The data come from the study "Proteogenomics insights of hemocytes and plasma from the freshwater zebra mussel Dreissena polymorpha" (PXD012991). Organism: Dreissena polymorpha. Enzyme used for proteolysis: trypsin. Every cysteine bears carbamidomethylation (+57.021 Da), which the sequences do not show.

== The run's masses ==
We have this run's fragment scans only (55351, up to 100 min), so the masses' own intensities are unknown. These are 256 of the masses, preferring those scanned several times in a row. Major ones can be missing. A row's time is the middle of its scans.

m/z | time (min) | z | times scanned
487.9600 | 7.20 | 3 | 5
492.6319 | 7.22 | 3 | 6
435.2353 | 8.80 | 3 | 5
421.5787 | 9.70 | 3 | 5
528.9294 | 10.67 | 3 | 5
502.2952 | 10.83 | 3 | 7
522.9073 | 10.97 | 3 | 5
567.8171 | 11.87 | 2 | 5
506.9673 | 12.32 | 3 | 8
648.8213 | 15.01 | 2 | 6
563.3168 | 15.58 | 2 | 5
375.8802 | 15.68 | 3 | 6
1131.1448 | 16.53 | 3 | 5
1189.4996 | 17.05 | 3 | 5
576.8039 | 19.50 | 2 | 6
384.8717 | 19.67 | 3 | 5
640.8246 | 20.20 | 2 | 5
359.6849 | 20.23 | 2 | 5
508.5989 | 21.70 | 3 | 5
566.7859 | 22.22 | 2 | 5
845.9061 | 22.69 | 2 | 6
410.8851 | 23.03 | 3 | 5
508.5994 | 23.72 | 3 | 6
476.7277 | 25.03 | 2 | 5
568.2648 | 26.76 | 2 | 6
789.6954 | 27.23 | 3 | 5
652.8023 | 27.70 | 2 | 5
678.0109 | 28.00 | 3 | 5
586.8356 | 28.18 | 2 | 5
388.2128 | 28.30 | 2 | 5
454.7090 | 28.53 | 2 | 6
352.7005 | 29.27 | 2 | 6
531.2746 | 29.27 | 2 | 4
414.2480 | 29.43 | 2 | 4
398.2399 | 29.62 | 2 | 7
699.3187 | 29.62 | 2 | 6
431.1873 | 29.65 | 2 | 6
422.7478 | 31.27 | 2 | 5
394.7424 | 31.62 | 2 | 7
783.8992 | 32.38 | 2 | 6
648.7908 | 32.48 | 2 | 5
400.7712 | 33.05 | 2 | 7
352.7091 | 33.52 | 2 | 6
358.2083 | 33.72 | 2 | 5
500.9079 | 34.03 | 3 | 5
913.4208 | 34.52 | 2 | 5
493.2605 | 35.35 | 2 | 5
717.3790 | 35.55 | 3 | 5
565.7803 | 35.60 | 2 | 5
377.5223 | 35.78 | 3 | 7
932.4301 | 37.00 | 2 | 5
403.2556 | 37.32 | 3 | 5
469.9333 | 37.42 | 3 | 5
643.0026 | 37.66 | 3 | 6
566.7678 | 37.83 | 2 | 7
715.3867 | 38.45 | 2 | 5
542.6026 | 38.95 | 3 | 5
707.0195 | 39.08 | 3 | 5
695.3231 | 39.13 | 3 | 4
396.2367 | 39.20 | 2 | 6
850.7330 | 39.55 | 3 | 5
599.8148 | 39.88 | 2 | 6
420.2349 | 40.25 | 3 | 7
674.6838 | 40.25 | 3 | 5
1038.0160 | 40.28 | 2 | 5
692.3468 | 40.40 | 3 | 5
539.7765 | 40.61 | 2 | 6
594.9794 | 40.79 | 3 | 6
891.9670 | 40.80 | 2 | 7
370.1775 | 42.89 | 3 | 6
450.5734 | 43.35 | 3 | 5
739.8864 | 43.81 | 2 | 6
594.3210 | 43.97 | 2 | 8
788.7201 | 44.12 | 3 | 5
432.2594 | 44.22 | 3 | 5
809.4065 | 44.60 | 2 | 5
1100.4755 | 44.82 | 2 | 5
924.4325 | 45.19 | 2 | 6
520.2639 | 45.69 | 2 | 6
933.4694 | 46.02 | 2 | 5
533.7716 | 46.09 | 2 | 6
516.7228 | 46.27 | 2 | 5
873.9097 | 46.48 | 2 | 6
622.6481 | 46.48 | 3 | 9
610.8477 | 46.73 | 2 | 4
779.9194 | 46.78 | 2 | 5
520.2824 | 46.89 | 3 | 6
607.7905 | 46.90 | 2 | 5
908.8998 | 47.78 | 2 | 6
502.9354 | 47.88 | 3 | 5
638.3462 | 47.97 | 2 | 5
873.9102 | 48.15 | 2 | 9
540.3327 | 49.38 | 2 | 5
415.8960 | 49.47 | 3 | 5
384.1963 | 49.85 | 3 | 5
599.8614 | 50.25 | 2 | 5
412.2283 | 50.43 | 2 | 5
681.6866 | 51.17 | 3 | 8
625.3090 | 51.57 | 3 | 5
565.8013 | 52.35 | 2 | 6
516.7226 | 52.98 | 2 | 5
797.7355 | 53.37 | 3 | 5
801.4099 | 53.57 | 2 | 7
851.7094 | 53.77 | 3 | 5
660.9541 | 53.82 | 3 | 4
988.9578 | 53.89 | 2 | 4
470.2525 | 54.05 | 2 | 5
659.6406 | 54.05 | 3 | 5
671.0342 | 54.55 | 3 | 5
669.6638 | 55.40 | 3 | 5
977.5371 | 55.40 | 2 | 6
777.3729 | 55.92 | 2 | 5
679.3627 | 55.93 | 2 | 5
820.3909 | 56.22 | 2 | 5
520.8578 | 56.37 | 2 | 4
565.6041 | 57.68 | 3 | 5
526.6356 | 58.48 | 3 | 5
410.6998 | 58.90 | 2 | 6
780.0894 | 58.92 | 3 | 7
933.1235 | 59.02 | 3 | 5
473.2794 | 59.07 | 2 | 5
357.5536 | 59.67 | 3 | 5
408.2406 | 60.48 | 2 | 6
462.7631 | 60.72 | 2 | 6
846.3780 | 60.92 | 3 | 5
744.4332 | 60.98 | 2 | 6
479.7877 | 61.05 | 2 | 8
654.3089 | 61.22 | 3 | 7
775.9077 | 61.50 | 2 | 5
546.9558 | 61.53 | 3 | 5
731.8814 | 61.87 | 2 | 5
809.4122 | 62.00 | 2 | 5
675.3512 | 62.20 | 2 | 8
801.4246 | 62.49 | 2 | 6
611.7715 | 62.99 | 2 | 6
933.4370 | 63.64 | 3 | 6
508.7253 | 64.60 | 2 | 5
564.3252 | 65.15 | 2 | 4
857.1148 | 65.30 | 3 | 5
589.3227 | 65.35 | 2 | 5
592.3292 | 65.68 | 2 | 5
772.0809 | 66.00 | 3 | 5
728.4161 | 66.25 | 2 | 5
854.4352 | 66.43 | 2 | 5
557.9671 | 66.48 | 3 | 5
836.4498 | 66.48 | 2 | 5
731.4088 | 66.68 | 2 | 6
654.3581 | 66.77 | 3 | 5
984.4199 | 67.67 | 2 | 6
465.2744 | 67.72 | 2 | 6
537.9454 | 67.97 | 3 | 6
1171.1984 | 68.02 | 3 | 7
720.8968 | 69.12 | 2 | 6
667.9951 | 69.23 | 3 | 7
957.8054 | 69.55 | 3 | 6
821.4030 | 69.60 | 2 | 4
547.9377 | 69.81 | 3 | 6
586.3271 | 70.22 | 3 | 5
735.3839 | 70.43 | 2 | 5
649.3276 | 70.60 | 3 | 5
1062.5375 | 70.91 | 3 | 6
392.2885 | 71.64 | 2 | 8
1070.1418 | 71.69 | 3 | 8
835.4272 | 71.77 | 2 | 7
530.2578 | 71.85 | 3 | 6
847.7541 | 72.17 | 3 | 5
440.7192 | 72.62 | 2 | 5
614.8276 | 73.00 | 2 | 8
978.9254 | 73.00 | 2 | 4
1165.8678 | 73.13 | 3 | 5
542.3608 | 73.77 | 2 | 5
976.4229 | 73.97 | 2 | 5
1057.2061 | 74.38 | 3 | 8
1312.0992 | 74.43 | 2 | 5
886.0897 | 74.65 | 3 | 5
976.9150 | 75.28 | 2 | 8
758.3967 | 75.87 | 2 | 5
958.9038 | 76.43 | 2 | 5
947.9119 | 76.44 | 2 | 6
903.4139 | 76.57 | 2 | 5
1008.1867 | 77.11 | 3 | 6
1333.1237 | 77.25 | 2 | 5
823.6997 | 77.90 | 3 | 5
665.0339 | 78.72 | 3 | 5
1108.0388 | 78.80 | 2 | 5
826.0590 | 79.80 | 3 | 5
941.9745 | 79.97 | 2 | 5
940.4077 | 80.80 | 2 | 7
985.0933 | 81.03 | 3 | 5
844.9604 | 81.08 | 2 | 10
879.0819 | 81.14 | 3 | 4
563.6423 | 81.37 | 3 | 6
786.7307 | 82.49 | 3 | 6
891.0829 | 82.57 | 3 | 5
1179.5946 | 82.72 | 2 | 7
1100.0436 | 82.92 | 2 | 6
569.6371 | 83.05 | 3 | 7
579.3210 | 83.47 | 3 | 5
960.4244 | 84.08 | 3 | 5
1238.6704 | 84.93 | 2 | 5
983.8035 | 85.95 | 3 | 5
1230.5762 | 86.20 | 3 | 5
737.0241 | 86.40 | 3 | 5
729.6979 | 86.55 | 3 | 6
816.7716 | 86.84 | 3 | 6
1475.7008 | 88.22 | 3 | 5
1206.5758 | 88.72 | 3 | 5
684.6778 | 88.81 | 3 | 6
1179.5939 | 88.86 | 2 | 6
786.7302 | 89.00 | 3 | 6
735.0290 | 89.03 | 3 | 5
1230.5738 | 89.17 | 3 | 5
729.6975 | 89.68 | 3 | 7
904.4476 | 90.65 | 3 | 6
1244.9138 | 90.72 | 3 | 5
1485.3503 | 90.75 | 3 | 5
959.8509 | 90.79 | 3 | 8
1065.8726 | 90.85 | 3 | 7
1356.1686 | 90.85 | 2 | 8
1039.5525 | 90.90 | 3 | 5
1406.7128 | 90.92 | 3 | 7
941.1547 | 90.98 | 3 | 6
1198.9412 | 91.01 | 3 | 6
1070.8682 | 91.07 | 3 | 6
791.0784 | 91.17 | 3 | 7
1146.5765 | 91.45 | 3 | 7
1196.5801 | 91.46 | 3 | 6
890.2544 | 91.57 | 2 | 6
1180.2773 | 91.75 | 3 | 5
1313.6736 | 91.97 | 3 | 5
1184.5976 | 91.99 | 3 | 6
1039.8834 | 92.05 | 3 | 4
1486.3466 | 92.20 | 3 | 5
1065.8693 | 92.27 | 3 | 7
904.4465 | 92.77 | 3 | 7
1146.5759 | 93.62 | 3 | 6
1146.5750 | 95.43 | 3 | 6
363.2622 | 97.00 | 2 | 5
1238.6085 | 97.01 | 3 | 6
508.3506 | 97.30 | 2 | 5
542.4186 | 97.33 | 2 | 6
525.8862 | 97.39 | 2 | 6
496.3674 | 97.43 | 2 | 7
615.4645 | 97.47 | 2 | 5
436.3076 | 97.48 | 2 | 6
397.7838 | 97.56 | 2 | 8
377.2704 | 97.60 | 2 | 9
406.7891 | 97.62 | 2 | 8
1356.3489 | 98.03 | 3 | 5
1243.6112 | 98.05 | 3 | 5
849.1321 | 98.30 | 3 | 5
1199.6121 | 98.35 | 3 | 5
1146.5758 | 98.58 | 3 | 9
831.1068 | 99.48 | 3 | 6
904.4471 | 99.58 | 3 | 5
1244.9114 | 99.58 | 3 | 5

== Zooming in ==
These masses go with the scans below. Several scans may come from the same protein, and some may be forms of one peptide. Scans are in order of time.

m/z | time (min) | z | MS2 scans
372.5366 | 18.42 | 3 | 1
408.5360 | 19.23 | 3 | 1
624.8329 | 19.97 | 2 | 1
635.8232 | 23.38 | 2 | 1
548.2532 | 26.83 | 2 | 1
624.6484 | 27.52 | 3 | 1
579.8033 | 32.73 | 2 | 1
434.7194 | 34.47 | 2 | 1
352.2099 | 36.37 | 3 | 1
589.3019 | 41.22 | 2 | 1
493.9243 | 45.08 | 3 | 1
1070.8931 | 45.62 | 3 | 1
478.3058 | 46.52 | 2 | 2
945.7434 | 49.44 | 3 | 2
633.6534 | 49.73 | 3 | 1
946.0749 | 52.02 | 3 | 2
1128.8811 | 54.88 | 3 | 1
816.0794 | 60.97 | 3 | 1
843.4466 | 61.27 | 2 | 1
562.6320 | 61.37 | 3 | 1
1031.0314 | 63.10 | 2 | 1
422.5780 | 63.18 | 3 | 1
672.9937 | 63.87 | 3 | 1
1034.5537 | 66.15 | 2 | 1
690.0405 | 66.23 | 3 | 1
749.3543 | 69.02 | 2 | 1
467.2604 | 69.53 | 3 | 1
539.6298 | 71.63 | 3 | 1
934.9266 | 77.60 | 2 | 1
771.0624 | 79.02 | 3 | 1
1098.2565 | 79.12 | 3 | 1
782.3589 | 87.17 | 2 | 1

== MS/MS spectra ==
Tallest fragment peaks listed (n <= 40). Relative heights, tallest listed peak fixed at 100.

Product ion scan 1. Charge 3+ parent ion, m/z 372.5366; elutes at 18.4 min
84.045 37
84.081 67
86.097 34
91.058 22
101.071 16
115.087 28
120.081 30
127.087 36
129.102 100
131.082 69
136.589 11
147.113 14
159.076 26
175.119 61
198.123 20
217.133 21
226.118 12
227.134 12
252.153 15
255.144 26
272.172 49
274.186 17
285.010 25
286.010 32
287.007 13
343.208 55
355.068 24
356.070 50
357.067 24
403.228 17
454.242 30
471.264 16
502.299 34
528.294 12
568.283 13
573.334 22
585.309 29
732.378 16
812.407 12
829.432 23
Interpreted peaks: 175.12: y1; 272.17: y2; 136.59: y2(2+); 343.21: y3; 471.26: y4; 585.31: y6; 732.38: y7; 829.43: y8; 159.08: b2; 255.14: y2-NH3; 454.24: y4-NH3; 568.28: y6-NH3; 812.41: y8-NH3; 131.08: a2; 84.05: immonium Q-NH3; 84.08: immonium K-NH3; 101.07: immonium Q; 120.08: immonium F
Plausible peptides:
  SAKPFGGQAPR: very high, 99%
Protein: PDZ and LIM domain protein Zasp (DPMN_030917, A0A9D4RIS3)

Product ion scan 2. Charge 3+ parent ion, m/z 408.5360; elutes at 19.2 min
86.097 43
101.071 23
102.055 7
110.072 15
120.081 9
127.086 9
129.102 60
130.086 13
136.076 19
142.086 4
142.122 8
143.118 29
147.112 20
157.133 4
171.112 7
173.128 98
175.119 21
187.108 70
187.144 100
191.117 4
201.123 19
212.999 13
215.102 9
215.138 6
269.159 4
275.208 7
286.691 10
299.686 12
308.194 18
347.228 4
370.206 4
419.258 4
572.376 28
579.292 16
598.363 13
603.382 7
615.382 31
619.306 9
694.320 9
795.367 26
Interpreted peaks: 147.11: y1; 275.21: y2; 419.26: y4; 579.29: y5; 694.32: y6; 795.37: y7; 215.14: b2; 129.10: y1-H2O; 130.09: y1-NH3; 187.14: a2; 86.10: immonium L/I
Plausible peptides:
  TIDVTDCGSKK: very high, 99%
Protein: Ferric-chelate reductase 1 (DPMN_083822, A0A9D3Y9H5)

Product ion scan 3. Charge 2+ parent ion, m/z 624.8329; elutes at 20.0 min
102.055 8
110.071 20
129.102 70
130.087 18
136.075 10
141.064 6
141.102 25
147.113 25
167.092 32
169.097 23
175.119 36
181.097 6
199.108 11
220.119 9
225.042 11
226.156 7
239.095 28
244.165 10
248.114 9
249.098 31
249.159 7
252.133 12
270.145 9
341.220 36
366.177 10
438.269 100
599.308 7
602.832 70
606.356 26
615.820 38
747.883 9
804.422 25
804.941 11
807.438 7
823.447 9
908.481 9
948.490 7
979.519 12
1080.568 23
Interpreted peaks: 147.11: y1; 244.17: y2; 341.22: y3; 438.27: y4; 606.36: y6; 807.44: y8; 908.48: y9; 979.52: y10; 1080.57: y11; 169.10: b2; 270.15: b3; 129.10: y1-H2O; 130.09: y1-NH3; 226.16: y2-H2O; 252.13: b3-H2O; 141.10: a2; 615.82: p-H2O(2+); 181.10: internal PT-H2O; 199.11: internal PT
Plausible peptides:
  APTATSNPAPPPK: very high, 99%
Protein: PDZ and LIM domain protein Zasp (DPMN_030917, A0A9D4RIS3)

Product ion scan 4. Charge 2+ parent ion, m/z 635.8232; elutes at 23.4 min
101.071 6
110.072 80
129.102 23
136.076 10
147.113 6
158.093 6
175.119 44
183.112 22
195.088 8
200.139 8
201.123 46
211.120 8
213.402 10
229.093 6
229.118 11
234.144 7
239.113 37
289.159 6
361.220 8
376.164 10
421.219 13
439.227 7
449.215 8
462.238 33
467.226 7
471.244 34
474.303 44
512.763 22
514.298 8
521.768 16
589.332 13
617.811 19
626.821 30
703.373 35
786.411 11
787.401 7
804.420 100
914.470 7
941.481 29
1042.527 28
Interpreted peaks: 175.12: y1; 361.22: y3; 474.30: y4; 589.33: y5; 703.37: y6; 804.42: y7; 941.48: y8; 471.24: y8(2+); 1042.53: y9; 521.77: y9(2+); 229.12: b2; 467.23: b4; 158.09: y1-NH3; 786.41: y7-H2O; 787.40: y7-NH3; 462.24: y8-H2O(2+); 512.76: y9-H2O(2+); 449.22: b4-H2O; 201.12: a2; 439.23: a4; 626.82: p-H2O(2+); 211.12: internal TH-CO; 239.11: internal TH; 110.07: immonium H
Plausible peptides:
  EVTHTNDLSVR: very high, 99%
Protein: Uncharacterized protein (DPMN_186528, A0A9D4DNF8)

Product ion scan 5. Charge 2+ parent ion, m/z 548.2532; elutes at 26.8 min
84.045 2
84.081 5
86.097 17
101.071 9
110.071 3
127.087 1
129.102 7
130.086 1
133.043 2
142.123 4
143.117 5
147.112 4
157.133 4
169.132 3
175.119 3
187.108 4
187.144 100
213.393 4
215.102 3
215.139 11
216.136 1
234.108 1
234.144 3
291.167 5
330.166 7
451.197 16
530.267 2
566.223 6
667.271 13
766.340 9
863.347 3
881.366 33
Against scan 2, the neutral mass is about 128.09 Da lighter. The peaks in common include that scan's b2 and y1. Shifted by that mass: that scan's y4 to 291.17 (y3 here), y5 to 451.20 (y4 here), y6 to 566.22 (y5 here), y7 to 667.27 (y6 here).
Interpreted peaks: 147.11: y1; 234.14: y2; 291.17: y3; 451.20: y4; 566.22: y5; 667.27: y6; 766.34: y7; 881.37: y8; 215.14: b2; 330.17: b3; 129.10: y1-H2O; 130.09: y1-NH3; 216.14: y2-H2O; 187.14: a2; 187.11: internal DV-CO; 215.10: internal DV; 84.08: immonium K-NH3; 86.10: immonium L/I; 133.04: immonium C(cam)
Plausible peptides:
  TIDVTDCGSK: very high, 99%
Protein: Ferric-chelate reductase 1 (DPMN_083822, A0A9D3Y9H5)

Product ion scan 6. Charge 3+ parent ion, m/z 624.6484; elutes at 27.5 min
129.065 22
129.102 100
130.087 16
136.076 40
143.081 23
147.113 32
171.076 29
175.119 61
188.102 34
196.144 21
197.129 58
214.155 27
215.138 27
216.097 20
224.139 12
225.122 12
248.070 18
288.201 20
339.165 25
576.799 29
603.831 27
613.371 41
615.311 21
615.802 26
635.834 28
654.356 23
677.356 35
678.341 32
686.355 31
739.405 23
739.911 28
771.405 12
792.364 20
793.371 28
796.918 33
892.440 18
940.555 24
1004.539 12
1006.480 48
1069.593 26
Interpreted peaks: 175.12: y1; 288.20: y2; 677.36: y5; 1004.54: y8; 635.83: y10(2+); 686.36: y11(2+); 771.41: y13(2+); 216.10: b2; 940.56: y8-CH4SO; 1069.59: y9-CH4SO; 603.83: y10-CH4SO(2+); 654.36: y11-CH4SO(2+); 739.41: y13-CH4SO(2+); 188.10: a2; 739.91: y13-CH4SO(2+) M+1
Plausible peptides:
  NTDGLTHEQAKM(ox)EIIR: very high, 99%
Protein: PDZ and LIM domain protein Zasp (DPMN_030917, A0A9D4RIS3)

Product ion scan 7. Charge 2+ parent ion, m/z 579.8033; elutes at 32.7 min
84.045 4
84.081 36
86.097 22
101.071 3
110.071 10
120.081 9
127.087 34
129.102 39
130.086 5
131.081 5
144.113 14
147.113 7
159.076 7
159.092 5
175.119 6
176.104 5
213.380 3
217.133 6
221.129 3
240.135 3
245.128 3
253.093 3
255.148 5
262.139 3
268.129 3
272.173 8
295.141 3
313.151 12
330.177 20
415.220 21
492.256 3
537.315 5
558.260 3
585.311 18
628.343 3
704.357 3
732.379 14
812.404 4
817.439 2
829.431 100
Relative to scan 1, the neutral mass is about 43.00 Da heavier. Shared peaks include that scan's b2, y1, y2, y6, y7 and y8.
Interpreted peaks: 175.12: y1; 272.17: y2; 585.31: y6; 732.38: y7; 829.43: y8; 415.22: y8(2+); 159.08: b2; 330.18: b3; 255.15: y2-NH3; 812.40: y8-NH3; 492.26: y9-NH3(2+); 313.15: b3-NH3; 131.08: a2; 217.13: internal PF-CO; 245.13: internal PF; 84.05: immonium Q-NH3; 101.07: immonium Q; 120.08: immonium F
Plausible peptides:
  SAK(carb)PFGGQAPR: high, 90%
Protein: PDZ and LIM domain protein Zasp (DPMN_030917, A0A9D4RIS3)

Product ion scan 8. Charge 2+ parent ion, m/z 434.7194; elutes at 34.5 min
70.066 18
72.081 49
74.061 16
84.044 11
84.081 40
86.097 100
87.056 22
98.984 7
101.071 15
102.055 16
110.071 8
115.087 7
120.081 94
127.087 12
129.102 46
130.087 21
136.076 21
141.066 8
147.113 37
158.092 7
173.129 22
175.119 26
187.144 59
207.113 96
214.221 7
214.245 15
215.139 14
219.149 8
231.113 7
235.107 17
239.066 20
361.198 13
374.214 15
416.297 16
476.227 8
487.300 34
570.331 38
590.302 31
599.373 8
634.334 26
Interpreted peaks: 175.12: y1; 374.21: y3; 487.30: y4; 634.33: y5; 235.11: b2; 158.09: y1-NH3; 570.33: y5-CH4SO; 207.11: a2; 84.04: immonium Q-NH3; 86.10: immonium L/I; 101.07: immonium Q; 120.08: immonium F
Plausible peptides:
  SFM(ox)IQAR: low, 55%
Protein: Ferric-chelate reductase 1 (DPMN_083822, A0A9D3Y9H5), if the peptide is right

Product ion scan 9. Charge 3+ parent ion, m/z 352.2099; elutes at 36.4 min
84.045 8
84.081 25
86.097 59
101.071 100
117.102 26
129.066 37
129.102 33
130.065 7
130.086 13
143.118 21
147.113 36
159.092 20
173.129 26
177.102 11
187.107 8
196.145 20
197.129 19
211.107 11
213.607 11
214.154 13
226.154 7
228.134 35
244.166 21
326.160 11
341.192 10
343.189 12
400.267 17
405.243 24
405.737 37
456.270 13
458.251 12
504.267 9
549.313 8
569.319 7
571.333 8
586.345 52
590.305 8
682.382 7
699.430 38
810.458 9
Interpreted peaks: 147.11: y1; 244.17: y2; 400.27: y3; 586.35: y4; 699.43: y5; 129.07: b2; 228.13: b3; 129.10: y1-H2O; 130.09: y1-NH3; 226.15: y2-H2O; 569.32: y4-NH3; 810.46: y6-NH3; 405.74: y6-NH3(2+); 101.07: a2; 343.19: internal WR; 456.27: internal IWR; 84.05: immonium Q-NH3; 84.08: immonium K-NH3; 86.10: immonium L/I; 159.09: immonium W
Plausible peptides:
  GAVQIWRPK: very high, 99%
Protein: PDZ and LIM domain protein Zasp (DPMN_030917, A0A9D4RIS3)

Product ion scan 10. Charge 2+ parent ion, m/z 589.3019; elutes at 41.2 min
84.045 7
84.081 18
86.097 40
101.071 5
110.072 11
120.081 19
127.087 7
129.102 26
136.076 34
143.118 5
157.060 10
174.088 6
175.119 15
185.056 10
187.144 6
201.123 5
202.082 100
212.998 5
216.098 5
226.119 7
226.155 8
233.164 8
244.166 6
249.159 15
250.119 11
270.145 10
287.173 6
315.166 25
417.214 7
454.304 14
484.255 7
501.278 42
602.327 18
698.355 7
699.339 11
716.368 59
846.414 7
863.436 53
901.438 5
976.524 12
Interpreted peaks: 175.12: y1; 501.28: y4; 602.33: y5; 716.37: y6; 863.44: y7; 976.52: y8; 202.08: b2; 315.17: b3; 484.26: y4-NH3; 698.36: y6-H2O; 699.34: y6-NH3; 846.41: y7-NH3; 185.06: b2-NH3; 174.09: a2; 287.17: a3; 216.10: internal NT; 226.12: internal PQ; 84.05: immonium Q-NH3; 86.10: immonium L/I; 101.07: immonium Q; 120.08: immonium F
Plausible peptides:
  SNLFNTPQTR: very high, 99%
Protein: Dipeptidase (DPMN_063759, A0A9D4CBJ7)

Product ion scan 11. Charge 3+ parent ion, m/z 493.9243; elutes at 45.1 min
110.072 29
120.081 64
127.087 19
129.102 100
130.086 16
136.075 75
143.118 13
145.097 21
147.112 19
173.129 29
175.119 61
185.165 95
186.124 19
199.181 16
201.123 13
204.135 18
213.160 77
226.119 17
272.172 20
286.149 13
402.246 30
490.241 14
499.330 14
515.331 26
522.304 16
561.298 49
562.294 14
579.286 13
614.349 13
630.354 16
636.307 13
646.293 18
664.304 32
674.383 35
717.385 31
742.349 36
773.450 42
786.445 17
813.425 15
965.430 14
Interpreted peaks: 175.12: y1; 402.25: y3; 515.33: y4; 630.35: y5; 717.39: y6; 490.24: b4; 664.30: b6; 965.43: b9; 286.15: y2-NH3; 646.29: b6-H2O; 636.31: a6; 120.08: immonium F
Plausible peptides:
  ARFDSSVSDIVQR: very high, 99%
Protein: Heat shock 70 kDa protein 14 (DPMN_004465, A0A9D4MRC6)

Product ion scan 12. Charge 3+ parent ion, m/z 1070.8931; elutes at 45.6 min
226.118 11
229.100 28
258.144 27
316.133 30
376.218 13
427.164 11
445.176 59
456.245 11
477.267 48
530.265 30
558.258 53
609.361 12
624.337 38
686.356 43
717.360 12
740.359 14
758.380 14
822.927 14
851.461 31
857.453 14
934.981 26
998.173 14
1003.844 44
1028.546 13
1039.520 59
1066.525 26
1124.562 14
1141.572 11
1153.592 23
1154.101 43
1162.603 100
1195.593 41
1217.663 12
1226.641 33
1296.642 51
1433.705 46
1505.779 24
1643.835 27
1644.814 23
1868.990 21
Interpreted peaks: 376.22: y3; 477.27: y4; 624.34: y5; 851.46: y7; 1124.56: y10; 1195.59: y11; 1296.64: y12; 1433.71: y13; 717.36: y13(2+); 1643.84: y15; 934.98: y17(2+); 1162.60: y21(2+); 1226.64: y22(2+); 758.38: b7; 258.14: y2-NH3; 1153.59: y21-H2O(2+); 1154.10: y21-NH3(2+); 1217.66: y22-H2O(2+); 740.36: b7-H2O; 226.12: internal PQ; 229.10: internal PM; 316.13: internal PMS; 445.18: internal PMSE; 456.25: internal KPTE; 558.26: internal PMSEL; 686.36: internal PMSELK
Plausible peptides:
  VTPMSELKPTEKPQPIHTATGDQVFTTQK as its M+1 isotope: high, 90%
Protein: PDZ and LIM domain protein Zasp (DPMN_030917, A0A9D4RIS3)

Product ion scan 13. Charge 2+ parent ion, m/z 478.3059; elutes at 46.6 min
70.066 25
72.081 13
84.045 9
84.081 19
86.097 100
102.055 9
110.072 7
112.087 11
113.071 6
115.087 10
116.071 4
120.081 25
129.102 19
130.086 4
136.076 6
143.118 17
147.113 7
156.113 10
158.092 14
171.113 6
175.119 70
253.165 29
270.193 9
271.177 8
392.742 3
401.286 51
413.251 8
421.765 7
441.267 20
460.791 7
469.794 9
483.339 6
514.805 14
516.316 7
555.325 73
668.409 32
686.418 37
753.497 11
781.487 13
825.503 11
Interpreted peaks: 175.12: y1; 401.29: y3; 686.42: y6; 270.19: b2; 555.33: b5; 668.41: b6; 781.49: b7; 158.09: y1-NH3; 271.18: y2-NH3; 253.17: b2-NH3; 753.50: a7; 469.79: p-NH3(2+); 143.12: internal LG-CO; 171.11: internal LG; 86.10: immonium L/I; 112.09: immonium R-NH3
Plausible peptides:
  RLGDLIIR: low, 55%
  LRGDLIIR: very low, 20%
  RLGLDIIR: very low, 20%
These differ by one swap of neighbours.
Protein: Carboxylesterase type B domain-containing protein (DPMN_141913, A0A9D4JKC6), if the peptide is right

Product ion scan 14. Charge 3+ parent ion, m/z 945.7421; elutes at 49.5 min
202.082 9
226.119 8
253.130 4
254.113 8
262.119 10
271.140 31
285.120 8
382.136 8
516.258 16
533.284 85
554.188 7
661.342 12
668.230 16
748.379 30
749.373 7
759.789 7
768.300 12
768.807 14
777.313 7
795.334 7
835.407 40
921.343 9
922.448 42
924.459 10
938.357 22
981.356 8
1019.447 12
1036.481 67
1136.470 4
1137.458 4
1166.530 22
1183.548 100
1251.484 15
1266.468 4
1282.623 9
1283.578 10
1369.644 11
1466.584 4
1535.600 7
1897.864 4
Interpreted peaks: 533.28: y5; 661.34: y6; 748.38: y7; 835.41: y8; 922.45: y9; 1036.48: y10; 1183.55: y11; 1282.62: y12; 1369.64: y13; 1897.86: y18; 271.14: b3; 938.36: b9; 1136.47: b11; 1251.48: b12; 1466.58: b14; 777.31: b15(2+); 516.26: y5-NH3; 1019.45: y10-NH3; 1166.53: y11-NH3; 253.13: b3-H2O; 254.11: b3-NH3; 921.34: b9-NH3; 1535.60: b15-H2O; 768.30: b15-H2O(2+); 768.81: b15-NH3(2+); 202.08: internal NS; 226.12: internal QP; 262.12: internal FN; 382.14: internal DEH
Plausible peptides:
  NGVNGDEHDPTDTNSVFNSSSQPGGFR: very high, 99%
Protein: PDZ and LIM domain protein Zasp (DPMN_030917, A0A9D4RIS3)

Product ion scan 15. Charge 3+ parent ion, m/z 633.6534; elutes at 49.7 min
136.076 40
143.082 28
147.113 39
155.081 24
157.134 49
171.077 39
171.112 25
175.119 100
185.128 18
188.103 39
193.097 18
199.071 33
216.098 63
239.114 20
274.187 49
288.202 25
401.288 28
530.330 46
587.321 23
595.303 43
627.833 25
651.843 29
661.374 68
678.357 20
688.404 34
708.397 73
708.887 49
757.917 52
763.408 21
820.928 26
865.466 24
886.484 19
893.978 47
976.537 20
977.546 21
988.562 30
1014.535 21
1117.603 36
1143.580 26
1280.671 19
Interpreted peaks: none made
Plausible peptides: no confident match

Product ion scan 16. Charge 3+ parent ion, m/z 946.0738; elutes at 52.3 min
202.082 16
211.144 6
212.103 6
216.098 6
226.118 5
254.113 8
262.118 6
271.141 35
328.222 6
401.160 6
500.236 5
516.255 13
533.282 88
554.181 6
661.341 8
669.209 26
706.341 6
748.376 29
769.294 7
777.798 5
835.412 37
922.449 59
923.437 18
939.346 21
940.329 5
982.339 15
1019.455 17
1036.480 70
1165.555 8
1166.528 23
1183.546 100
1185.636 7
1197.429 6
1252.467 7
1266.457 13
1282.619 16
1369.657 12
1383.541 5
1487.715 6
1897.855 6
Compared with scan 14, the neutral mass is about 1.00 Da heavier. Recurring here: that scan's y7, y8, y9, y10, y11, y12, y13 and y18. Shifted by that mass, divided by the ion's charge: scan 14's b9 to 939.35, b12 to 1252.47, b15(2+) to 777.80.
Interpreted peaks: 533.28: y5; 661.34: y6; 748.38: y7; 835.41: y8; 922.45: y9; 1036.48: y10; 1183.55: y11; 1282.62: y12; 1369.66: y13; 1897.86: y18; 271.14: b3; 939.35: b9; 1252.47: b12; 777.80: b15(2+); 516.26: y5-NH3; 1019.46: y10-NH3; 1165.56: y11-H2O; 1166.53: y11-NH3; 254.11: b3-NH3; 769.29: b15-NH3(2+); 202.08: internal NS; 212.10: internal PGG; 216.10: internal TN; 226.12: internal QP; 262.12: internal FN
Plausible peptides:
  NGVN(deam)GDEHDPTDTNSVFNSSSQPGGFR: moderate, 80%
Protein: PDZ and LIM domain protein Zasp (DPMN_030917, A0A9D4RIS3), if the peptide is right

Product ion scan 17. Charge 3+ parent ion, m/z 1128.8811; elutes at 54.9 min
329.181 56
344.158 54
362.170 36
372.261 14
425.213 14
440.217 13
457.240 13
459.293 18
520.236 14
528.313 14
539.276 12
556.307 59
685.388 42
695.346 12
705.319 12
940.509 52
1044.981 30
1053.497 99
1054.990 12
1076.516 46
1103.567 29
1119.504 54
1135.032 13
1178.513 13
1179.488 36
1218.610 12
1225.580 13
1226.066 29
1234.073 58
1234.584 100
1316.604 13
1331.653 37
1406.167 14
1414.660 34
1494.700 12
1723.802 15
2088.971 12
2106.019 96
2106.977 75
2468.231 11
Interpreted peaks: 372.26: y3; 459.29: y4; 685.39: y6; 940.51: y9; 1103.57: y10; 1331.65: y13; 1053.50: y20(2+); 1135.03: y21(2+); 1234.07: y23(2+); 1414.66: y26(2+); 329.18: b3; 556.31: b5; 2088.97: y20-NH3; 1044.98: y20-NH3(2+); 1225.58: y23-NH3(2+); 425.21: b4-H2O; 539.28: b5-NH3; 528.31: a5; 344.16: internal QTN; 362.17: internal PTY; 457.24: internal QTNL; 1234.58: y23(2+) M+1
Plausible peptides:
  VQTNLPTYPTYPGTQNNYGGNYGPTPESPKK as its M+1 isotope: high, 90%
Protein: PDZ and LIM domain protein Zasp (DPMN_030917, A0A9D4RIS3)

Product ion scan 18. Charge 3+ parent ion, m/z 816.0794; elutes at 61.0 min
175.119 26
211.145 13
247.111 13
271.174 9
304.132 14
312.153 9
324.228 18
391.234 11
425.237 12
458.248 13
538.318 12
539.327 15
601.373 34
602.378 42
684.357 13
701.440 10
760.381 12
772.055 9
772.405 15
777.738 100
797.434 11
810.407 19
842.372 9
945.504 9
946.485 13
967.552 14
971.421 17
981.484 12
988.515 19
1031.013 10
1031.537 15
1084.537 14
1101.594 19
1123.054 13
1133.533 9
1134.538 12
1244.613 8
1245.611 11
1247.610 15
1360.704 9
Interpreted peaks: 175.12: y1; 458.25: y3; 981.48: y16(2+); 1031.01: y17(2+); 777.74: y19(3+); 842.37: b7; 971.42: b8; 684.36: y5-NH3; 797.43: y6-NH3; 967.55: y8-NH3; 810.41: p-NH3(3+)
Plausible peptides:
  DNRVNNEELTNYGLISRPWR: high, 90%
Protein: Ferric-chelate reductase 1 (DPMN_083822, A0A9D3Y9H5)

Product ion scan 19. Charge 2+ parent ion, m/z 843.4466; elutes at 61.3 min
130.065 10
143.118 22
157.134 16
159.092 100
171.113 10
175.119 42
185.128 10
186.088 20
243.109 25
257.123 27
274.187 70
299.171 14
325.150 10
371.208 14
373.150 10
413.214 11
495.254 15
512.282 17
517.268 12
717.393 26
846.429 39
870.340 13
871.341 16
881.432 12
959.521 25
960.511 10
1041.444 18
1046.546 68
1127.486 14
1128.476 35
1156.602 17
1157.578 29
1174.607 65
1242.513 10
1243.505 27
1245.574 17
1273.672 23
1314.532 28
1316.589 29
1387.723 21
Interpreted peaks: 175.12: y1; 274.19: y2; 517.27: y4; 717.39: y6; 846.43: y7; 959.52: y8; 1046.55: y9; 1174.61: y10; 1273.67: y11; 1387.72: y12; 171.11: b2; 299.17: b3; 413.21: b4; 512.28: b5; 371.21: y3-H2O; 1156.60: y10-H2O; 1157.58: y10-NH3; 495.25: b5-NH3; 143.12: a2; 243.11: internal QN
Plausible peptides:
  GLQNVQSIESLQDVR: very high, 99%
Protein: PDZ and LIM domain protein Zasp (DPMN_030917, A0A9D4RIS3)

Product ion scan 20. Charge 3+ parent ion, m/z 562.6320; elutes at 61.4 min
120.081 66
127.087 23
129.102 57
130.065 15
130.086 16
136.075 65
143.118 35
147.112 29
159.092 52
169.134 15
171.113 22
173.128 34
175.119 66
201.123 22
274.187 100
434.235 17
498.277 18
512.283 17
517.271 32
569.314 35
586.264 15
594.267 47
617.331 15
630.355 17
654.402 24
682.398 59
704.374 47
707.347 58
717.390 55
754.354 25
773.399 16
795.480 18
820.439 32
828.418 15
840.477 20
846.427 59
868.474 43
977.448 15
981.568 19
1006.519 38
Same neutral mass as scan 19, at another charge and at about the same time. Shared peaks include scan 19's b2, b5, y1, y2, y4, y6 and y7.
Interpreted peaks: 175.12: y1; 274.19: y2; 517.27: y4; 630.36: y5; 717.39: y6; 846.43: y7; 171.11: b2; 512.28: b5; 828.42: y7-H2O; 143.12: a2
Plausible peptides:
  GLQNVQSIESLQDVR: very high, 99%
Protein: PDZ and LIM domain protein Zasp (DPMN_030917, A0A9D4RIS3)

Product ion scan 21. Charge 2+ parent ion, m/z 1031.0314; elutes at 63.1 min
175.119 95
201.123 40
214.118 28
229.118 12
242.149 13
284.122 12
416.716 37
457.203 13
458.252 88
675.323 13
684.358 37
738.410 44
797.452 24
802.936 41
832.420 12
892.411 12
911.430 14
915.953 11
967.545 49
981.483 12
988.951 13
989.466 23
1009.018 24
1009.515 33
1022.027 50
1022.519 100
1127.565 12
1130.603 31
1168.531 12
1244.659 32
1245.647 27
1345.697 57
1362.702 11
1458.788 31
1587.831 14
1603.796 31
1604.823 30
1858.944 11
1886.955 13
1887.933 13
Relative to scan 18, this peptide measures about 385.17 Da lighter. Shared peaks include that scan's y1, y3 and y16(2+). Moved by the same mass: scan 18's b7 to 457.20 (b4 here).
Interpreted peaks: 175.12: y1; 458.25: y3; 1362.70: y11; 738.41: y12(2+); 1604.82: y13; 802.94: y13(2+); 981.48: y16(2+); 214.12: b2; 457.20: b4; 1603.80: b14; 1886.96: b16; 684.36: y5-NH3; 797.45: y6-NH3; 967.55: y8-NH3; 1130.60: y9-NH3; 1244.66: y10-NH3; 1345.70: y11-NH3; 1458.79: y12-NH3; 1587.83: y13-NH3; 915.95: y15-NH3(2+); 1858.94: a16; 1022.03: p-H2O(2+); 1022.52: p-NH3(2+); 201.12: internal IS
Plausible peptides:
  VNNEELTNYGLISRPWR: high, 90%
Protein: Ferric-chelate reductase 1 (DPMN_083822, A0A9D3Y9H5)

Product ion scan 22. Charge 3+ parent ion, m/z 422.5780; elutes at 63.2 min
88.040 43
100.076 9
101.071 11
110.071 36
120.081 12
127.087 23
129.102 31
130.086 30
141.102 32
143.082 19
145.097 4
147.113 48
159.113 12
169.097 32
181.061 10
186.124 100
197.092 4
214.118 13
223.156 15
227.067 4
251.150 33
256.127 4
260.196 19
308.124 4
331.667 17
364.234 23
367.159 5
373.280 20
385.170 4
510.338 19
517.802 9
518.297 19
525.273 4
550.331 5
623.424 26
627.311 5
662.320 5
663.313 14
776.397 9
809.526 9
Interpreted peaks: 147.11: y1; 260.20: y2; 373.28: y3; 510.34: y4; 623.42: y5; 809.53: y7; 214.12: b2; 129.10: y1-H2O; 130.09: y1-NH3; 517.80: y9-H2O(2+); 518.30: y9-NH3(2+); 197.09: b2-NH3; 186.12: a2; 223.16: internal LH-CO; 251.15: internal LH; 364.23: internal LHL; 88.04: immonium D; 101.07: immonium Q; 110.07: immonium H
Plausible peptides:
  NVQDSVLHLLK: very high, 99%
Protein: Dipeptidase (DPMN_063759, A0A9D4CBJ7)

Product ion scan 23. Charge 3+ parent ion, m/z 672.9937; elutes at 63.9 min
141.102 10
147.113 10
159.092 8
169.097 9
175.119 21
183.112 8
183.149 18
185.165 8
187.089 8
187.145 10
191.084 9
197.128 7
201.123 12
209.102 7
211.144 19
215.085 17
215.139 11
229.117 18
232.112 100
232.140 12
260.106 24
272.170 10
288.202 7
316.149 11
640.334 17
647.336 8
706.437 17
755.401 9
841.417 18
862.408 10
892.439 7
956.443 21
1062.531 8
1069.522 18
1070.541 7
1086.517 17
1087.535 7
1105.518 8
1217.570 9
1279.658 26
Interpreted peaks: 147.11: y1; 647.34: y6; 841.42: y8; 956.44: y9; 1069.52: y10; 1279.66: y12; 640.33: y12(2+); 260.11: b2; 201.12: y2-NH3; 232.11: a2; 183.15: internal PL-CO; 211.14: internal PL; 229.12: internal LD; 316.15: internal LDS
Plausible peptides:
  CVLDSYPLIDGHNDLSAK: high, 90%
Protein: Dipeptidase (DPMN_063759, A0A9D4CBJ7)

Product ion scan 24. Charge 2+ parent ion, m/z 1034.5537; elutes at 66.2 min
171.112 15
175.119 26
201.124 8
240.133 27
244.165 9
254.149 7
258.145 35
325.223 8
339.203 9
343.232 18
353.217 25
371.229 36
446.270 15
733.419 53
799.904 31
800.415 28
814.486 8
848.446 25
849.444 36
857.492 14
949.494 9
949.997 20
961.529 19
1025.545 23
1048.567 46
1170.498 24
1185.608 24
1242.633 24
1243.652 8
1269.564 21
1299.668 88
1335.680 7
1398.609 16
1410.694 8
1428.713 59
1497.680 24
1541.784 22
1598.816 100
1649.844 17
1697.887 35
Interpreted peaks: 175.12: y1; 446.27: y4; 733.42: y7; 848.45: y8; 961.53: y9; 1048.57: y10; 1185.61: y11; 1242.63: y12; 1299.67: y13; 1428.71: y14; 1541.78: y15; 1598.82: y16; 799.90: y16(2+); 1697.89: y17; 849.44: y17(2+); 949.49: y19(2+); 171.11: b2; 258.15: b3; 371.23: b4; 1335.68: b14; 1410.69: y14-H2O; 240.13: b3-H2O; 353.22: b4-H2O; 343.23: a4; 1025.55: p-H2O(2+); 201.12: internal SL
Plausible peptides:
  VASLVGLEGGHSIDSSLGTLR: very high, 99%
Protein: Dipeptidase (DPMN_063759, A0A9D4CBJ7)

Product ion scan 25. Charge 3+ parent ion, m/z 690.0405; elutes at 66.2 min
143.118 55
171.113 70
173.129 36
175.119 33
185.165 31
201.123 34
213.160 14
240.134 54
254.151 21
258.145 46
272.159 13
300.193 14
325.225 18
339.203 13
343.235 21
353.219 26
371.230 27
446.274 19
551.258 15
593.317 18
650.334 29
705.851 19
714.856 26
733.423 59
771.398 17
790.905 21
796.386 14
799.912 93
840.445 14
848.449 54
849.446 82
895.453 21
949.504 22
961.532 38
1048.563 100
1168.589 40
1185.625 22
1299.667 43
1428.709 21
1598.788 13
The same neutral mass as scan 24, in a different charge state and at about the same time. The peaks in common include scan 24's y9, y10, y11, y13, y14, y16(2+), y17(2+) and y19(2+).
Interpreted peaks: 175.12: y1; 446.27: y4; 733.42: y7; 848.45: y8; 961.53: y9; 1048.56: y10; 1185.63: y11; 593.32: y11(2+); 1299.67: y13; 650.33: y13(2+); 1428.71: y14; 714.86: y14(2+); 771.40: y15(2+); 799.91: y16(2+); 849.45: y17(2+); 949.50: y19(2+); 171.11: b2; 258.15: b3; 371.23: b4; 1168.59: y11-NH3; 705.85: y14-H2O(2+); 790.91: y16-H2O(2+); 240.13: b3-H2O; 353.22: b4-H2O; 143.12: a2; 343.24: a4; 173.13: internal SL-CO; 185.17: internal LV-CO; 201.12: internal SL; 213.16: internal LV; 254.15: internal ASL-H2O; 272.16: internal ASL; 300.19: internal SLV
Plausible peptides:
  VASLVGLEGGHSIDSSLGTLR: very high, 99%
Protein: Dipeptidase (DPMN_063759, A0A9D4CBJ7)

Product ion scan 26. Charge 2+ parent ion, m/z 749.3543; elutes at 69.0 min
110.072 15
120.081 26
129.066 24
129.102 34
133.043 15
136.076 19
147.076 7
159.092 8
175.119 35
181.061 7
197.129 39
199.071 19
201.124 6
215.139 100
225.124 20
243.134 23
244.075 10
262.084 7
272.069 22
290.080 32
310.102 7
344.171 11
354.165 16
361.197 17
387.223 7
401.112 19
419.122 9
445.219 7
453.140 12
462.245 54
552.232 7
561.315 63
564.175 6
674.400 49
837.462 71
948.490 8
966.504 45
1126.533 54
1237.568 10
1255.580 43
Interpreted peaks: 175.12: y1; 361.20: y2; 462.25: y3; 561.32: y4; 674.40: y5; 837.46: y6; 966.50: y7; 1126.53: y8; 1255.58: y9; 243.13: b2; 344.17: y2-NH3; 445.22: y3-NH3; 948.49: y7-H2O; 1237.57: y9-H2O; 225.12: b2-H2O; 354.17: b3-H2O; 215.14: a2; 201.12: internal VT; 262.08: internal EC-CO; 272.07: internal EC-H2O; 290.08: internal EC; 401.11: internal ECE-H2O; 419.12: internal ECE; 453.14: internal CEY; 133.04: immonium C(cam); 136.08: immonium Y; 159.09: immonium W
Plausible peptides:
  EIECEYIVTWR: very high, 99%
Protein: Ferric-chelate reductase 1 (DPMN_083822, A0A9D3Y9H5)

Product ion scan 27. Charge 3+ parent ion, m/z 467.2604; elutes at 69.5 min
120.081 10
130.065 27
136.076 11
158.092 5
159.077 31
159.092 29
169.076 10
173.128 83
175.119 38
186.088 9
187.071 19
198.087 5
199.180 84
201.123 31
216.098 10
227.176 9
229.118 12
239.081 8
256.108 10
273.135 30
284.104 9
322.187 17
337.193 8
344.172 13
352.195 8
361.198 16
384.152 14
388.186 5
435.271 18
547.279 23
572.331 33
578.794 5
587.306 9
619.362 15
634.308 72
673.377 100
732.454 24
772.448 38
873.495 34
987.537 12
Interpreted peaks: 175.12: y1; 322.19: y2; 435.27: y3; 572.33: y4; 673.38: y5; 337.19: y5(2+); 772.45: y6; 873.50: y7; 987.54: y8; 587.31: y10(2+); 227.18: b2; 158.09: y1-NH3; 578.79: y10-NH3(2+); 199.18: a2; 159.08: internal DA-CO; 173.13: internal TV-CO; 186.09: internal AN; 187.07: internal DA; 198.09: internal NT-H2O; 201.12: internal TV; 216.10: internal NT; 229.12: internal LD; 352.20: internal THL; 120.08: immonium F
Plausible peptides:
  LLDANTVTHLFR: very high, 99%
Protein: Proteasome subunit alpha type (DPMN_093928, A0A9D4R1C7)

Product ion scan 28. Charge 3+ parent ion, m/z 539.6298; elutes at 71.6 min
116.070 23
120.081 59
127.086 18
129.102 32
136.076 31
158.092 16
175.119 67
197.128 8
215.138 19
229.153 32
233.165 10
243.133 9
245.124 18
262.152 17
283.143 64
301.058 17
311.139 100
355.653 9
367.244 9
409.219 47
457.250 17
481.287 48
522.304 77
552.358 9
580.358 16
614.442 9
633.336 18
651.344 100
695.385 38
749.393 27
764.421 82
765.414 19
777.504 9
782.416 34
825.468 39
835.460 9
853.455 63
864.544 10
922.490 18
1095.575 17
Interpreted peaks: 175.12: y1; 262.15: y2; 409.22: y3; 522.30: y4; 651.34: y5; 764.42: y6; 835.46: y7; 922.49: y8; 367.24: b3; 481.29: b4; 580.36: b5; 695.39: b6; 782.42: b7; 853.46: b8; 1095.58: b10; 158.09: y1-NH3; 245.12: y2-NH3; 633.34: y5-H2O; 552.36: a5; 215.14: internal LE-CO; 243.13: internal LE; 120.08: immonium F
Plausible peptides:
  RPINVDSALEIFSR: very high, 99%
Protein: Pre-mRNA-processing factor 39 (DPMN_090023, A0A9D4KYX9)

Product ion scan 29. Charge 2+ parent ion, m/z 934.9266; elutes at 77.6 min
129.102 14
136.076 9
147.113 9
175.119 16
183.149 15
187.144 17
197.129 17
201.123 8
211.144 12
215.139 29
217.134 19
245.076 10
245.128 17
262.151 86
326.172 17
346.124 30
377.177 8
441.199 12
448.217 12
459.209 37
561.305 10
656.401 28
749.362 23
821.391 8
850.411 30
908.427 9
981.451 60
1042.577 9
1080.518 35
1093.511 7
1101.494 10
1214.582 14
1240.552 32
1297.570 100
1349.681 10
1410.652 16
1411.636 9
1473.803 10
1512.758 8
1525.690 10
Interpreted peaks: 175.12: y1; 262.15: y2; 377.18: y3; 448.22: y4; 561.31: y5; 749.36: y7; 850.41: y8; 981.45: y9; 1080.52: y10; 1240.55: y11; 1297.57: y12; 1410.65: y13; 1525.69: y14; 215.14: b2; 459.21: b4; 245.13: y2-NH3; 197.13: b2-H2O; 326.17: b3-H2O; 441.20: b4-H2O; 187.14: a2; 245.08: internal ED; 346.12: internal TED
Plausible peptides:
  LTEDIGCVMTGMIADSR: high, 90%
Protein: Proteasome subunit alpha type (DPMN_093928, A0A9D4R1C7)

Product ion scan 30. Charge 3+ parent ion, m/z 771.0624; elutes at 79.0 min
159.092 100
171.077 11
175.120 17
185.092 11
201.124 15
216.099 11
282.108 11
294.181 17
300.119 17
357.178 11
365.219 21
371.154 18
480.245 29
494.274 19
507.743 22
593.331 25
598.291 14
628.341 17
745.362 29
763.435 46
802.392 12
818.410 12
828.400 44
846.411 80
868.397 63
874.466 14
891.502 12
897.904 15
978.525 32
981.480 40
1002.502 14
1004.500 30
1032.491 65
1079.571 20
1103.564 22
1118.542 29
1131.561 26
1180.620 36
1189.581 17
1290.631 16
Interpreted peaks: 294.18: y2; 365.22: y3; 480.25: y4; 593.33: y5; 763.44: y7; 891.50: y8; 978.53: y9; 1079.57: y10; 1180.62: y11; 598.29: b5; 745.36: b6; 846.41: b7; 1032.49: b8; 1131.56: b9; 874.47: y8-NH3; 828.40: b7-H2O; 507.74: b8-H2O(2+); 818.41: a7; 1004.50: a8; 1103.56: a9; 201.12: internal VT; 216.10: internal SQ; 159.09: immonium W
Plausible peptides:
  RNPETFTWVTTSQGIIDAFK: very high, 99%
Protein: Dipeptidase (DPMN_063759, A0A9D4CBJ7)
Probably co-isolated: ESTALQDMFTAHIGAMDTFAR, charge 3, m/z 771.69; its peaks: 175.12: y1; 494.27: y4; 868.40: y8; 981.48: y9; 1118.54: y10; 1189.58: y11; 1290.63: y12

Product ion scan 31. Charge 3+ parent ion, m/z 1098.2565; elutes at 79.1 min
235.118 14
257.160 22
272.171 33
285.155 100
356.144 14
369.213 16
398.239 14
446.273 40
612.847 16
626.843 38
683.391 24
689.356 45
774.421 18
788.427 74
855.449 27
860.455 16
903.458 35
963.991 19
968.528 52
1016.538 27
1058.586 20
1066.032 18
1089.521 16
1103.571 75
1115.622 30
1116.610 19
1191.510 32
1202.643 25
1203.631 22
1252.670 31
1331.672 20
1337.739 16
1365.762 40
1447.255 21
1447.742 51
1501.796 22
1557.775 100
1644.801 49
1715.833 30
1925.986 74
Interpreted peaks: 446.27: y4; 689.36: y7; 788.43: y8; 903.46: y9; 1016.54: y10; 1103.57: y11; 1202.64: y12; 1331.67: y13; 1557.78: y15; 1644.80: y16; 1715.83: y17; 1925.99: y19; 1447.26: y28(2+); 285.16: b3; 398.24: b4; 860.46: b8; 1058.59: b10; 1115.62: b11; 1252.67: b12; 626.84: b12(2+); 1365.76: b13; 683.39: b13(2+); 257.16: a3; 235.12: internal PH; 356.14: internal PEE; 369.21: internal PLAS
Plausible peptides:
  GNILPHDIVVGHLPLASPEEVSLDVGADITGR as its M+2 isotope: very high, 99%
Protein: Ferric-chelate reductase 1 (DPMN_083822, A0A9D3Y9H5)

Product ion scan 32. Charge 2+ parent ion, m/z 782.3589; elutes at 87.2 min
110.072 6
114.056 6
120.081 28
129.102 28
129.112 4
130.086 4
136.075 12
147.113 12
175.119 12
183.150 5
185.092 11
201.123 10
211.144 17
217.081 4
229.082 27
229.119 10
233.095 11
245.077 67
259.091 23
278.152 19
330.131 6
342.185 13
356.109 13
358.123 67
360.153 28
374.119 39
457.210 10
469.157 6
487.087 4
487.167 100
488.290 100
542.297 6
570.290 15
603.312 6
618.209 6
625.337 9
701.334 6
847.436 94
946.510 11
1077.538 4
Interpreted peaks: 147.11: y1; 278.15: y2; 488.29: y4; 603.31: y5; 847.44: y7; 946.51: y8; 1077.54: y9; 114.06: b1; 229.08: b2; 358.12: b3; 487.17: b4; 618.21: b5; 129.10: y1-H2O; 130.09: y1-NH3; 469.16: b4-H2O; 330.13: a3; 183.15: internal PL-CO; 211.14: internal PL; 217.08: internal DE-CO; 245.08: internal DE; 259.09: internal EE; 342.19: internal PLM; 356.11: internal DEE-H2O; 360.15: internal PFD; 374.12: internal DEE; 457.21: internal EMVP; 570.29: internal PFDPL; 701.33: internal PFDPLM; 120.08: immonium F
Plausible peptides:
  (ac)-ADEEMVPFDPLMK: very high, 99%
Protein: Eukaryotic translation initiation factor 2 subunit 2 (DPMN_177393, A0A9D4ED73)

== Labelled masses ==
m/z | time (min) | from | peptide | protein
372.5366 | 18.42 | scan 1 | SAKPFGGQAPR | PDZ and LIM domain protein Zasp (A0A9D4RIS3)
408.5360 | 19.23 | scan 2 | TIDVTDCGSKK | Ferric-chelate reductase 1 (A0A9D3Y9H5)
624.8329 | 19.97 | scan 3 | APTATSNPAPPPK | PDZ and LIM domain protein Zasp (A0A9D4RIS3)
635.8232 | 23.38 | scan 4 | EVTHTNDLSVR | Uncharacterized protein (A0A9D4DNF8)
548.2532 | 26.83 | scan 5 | TIDVTDCGSK | Ferric-chelate reductase 1 (A0A9D3Y9H5)
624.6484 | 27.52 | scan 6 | NTDGLTHEQAKM(ox)EIIR | PDZ and LIM domain protein Zasp (A0A9D4RIS3)
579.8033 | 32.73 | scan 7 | SAK(carb)PFGGQAPR | PDZ and LIM domain protein Zasp (A0A9D4RIS3)
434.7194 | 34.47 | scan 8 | SFM(ox)IQAR (uncertain) | Ferric-chelate reductase 1 (A0A9D3Y9H5), if the peptide is right
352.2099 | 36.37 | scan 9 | GAVQIWRPK | PDZ and LIM domain protein Zasp (A0A9D4RIS3)
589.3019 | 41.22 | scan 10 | SNLFNTPQTR | Dipeptidase (A0A9D4CBJ7)
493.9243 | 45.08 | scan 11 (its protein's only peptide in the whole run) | ARFDSSVSDIVQR | Heat shock 70 kDa protein 14 (A0A9D4MRC6) (rests on one peptide)
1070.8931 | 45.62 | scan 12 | VTPMSELKPTEKPQPIHTATGDQVFTTQK as its M+1 isotope | PDZ and LIM domain protein Zasp (A0A9D4RIS3)
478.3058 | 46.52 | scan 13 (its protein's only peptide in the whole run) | RLGDLIIR (uncertain) | Carboxylesterase type B domain-containing protein (A0A9D4JKC6), if the peptide is right (rests on one peptide)
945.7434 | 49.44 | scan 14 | NGVNGDEHDPTDTNSVFNSSSQPGGFR | PDZ and LIM domain protein Zasp (A0A9D4RIS3)
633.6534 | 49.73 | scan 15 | no label | -
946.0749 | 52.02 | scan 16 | NGVN(deam)GDEHDPTDTNSVFNSSSQPGGFR (uncertain) | PDZ and LIM domain protein Zasp (A0A9D4RIS3), if the peptide is right
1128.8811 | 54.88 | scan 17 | VQTNLPTYPTYPGTQNNYGGNYGPTPESPKK as its M+1 isotope | PDZ and LIM domain protein Zasp (A0A9D4RIS3)
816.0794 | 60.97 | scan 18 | DNRVNNEELTNYGLISRPWR | Ferric-chelate reductase 1 (A0A9D3Y9H5)
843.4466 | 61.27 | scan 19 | GLQNVQSIESLQDVR | PDZ and LIM domain protein Zasp (A0A9D4RIS3)
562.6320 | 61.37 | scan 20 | GLQNVQSIESLQDVR | PDZ and LIM domain protein Zasp (A0A9D4RIS3)
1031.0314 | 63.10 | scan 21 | VNNEELTNYGLISRPWR | Ferric-chelate reductase 1 (A0A9D3Y9H5)
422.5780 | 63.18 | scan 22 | NVQDSVLHLLK | Dipeptidase (A0A9D4CBJ7)
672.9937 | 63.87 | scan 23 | CVLDSYPLIDGHNDLSAK | Dipeptidase (A0A9D4CBJ7)
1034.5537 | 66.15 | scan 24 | VASLVGLEGGHSIDSSLGTLR | Dipeptidase (A0A9D4CBJ7)
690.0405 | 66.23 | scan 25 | VASLVGLEGGHSIDSSLGTLR | Dipeptidase (A0A9D4CBJ7)
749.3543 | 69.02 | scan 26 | EIECEYIVTWR | Ferric-chelate reductase 1 (A0A9D3Y9H5)
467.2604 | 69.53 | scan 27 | LLDANTVTHLFR | Proteasome subunit alpha type (A0A9D4R1C7)
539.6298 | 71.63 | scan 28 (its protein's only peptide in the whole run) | RPINVDSALEIFSR | Pre-mRNA-processing factor 39 (A0A9D4KYX9) (rests on one peptide)
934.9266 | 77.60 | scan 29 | LTEDIGCVMTGMIADSR | Proteasome subunit alpha type (A0A9D4R1C7)
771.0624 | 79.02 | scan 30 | RNPETFTWVTTSQGIIDAFK | Dipeptidase (A0A9D4CBJ7)
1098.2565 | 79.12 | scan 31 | GNILPHDIVVGHLPLASPEEVSLDVGADITGR as its M+2 isotope | Ferric-chelate reductase 1 (A0A9D3Y9H5)
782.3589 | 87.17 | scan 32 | (ac)-ADEEMVPFDPLMK | Eukaryotic translation initiation factor 2 subunit 2 (A0A9D4ED73)

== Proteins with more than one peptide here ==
- Scans 1, 3, 6, 7, 9, 12, 14, 17, 19 and 20: 8 peptides of PDZ and LIM domain protein Zasp (DPMN_030917, A0A9D4RIS3). These scans cover residues 65-80, 92-129, 150-191, 293-334 and 338-350 of its 427 residues. Scan 16 may belong here too.
- Scans 2, 5, 18, 21, 26 and 31: 6 peptides of Ferric-chelate reductase 1 (DPMN_083822, A0A9D3Y9H5). These scans cover residues 195-205, 216-226, 318-337 and 348-379 of its 479 residues. Scan 8 may belong here too.
- Scans 10, 22, 23, 24, 25 and 30: 5 peptides of Dipeptidase (DPMN_063759, A0A9D4CBJ7). These scans cover residues 22-31, 100-117, 189-208, 212-232 and 331-341 of its 478 residues.
- Scans 27 and 29: 2 peptides of Proteasome subunit alpha type (DPMN_093928, A0A9D4R1C7). These scans cover residues 60-88 of its 209 residues.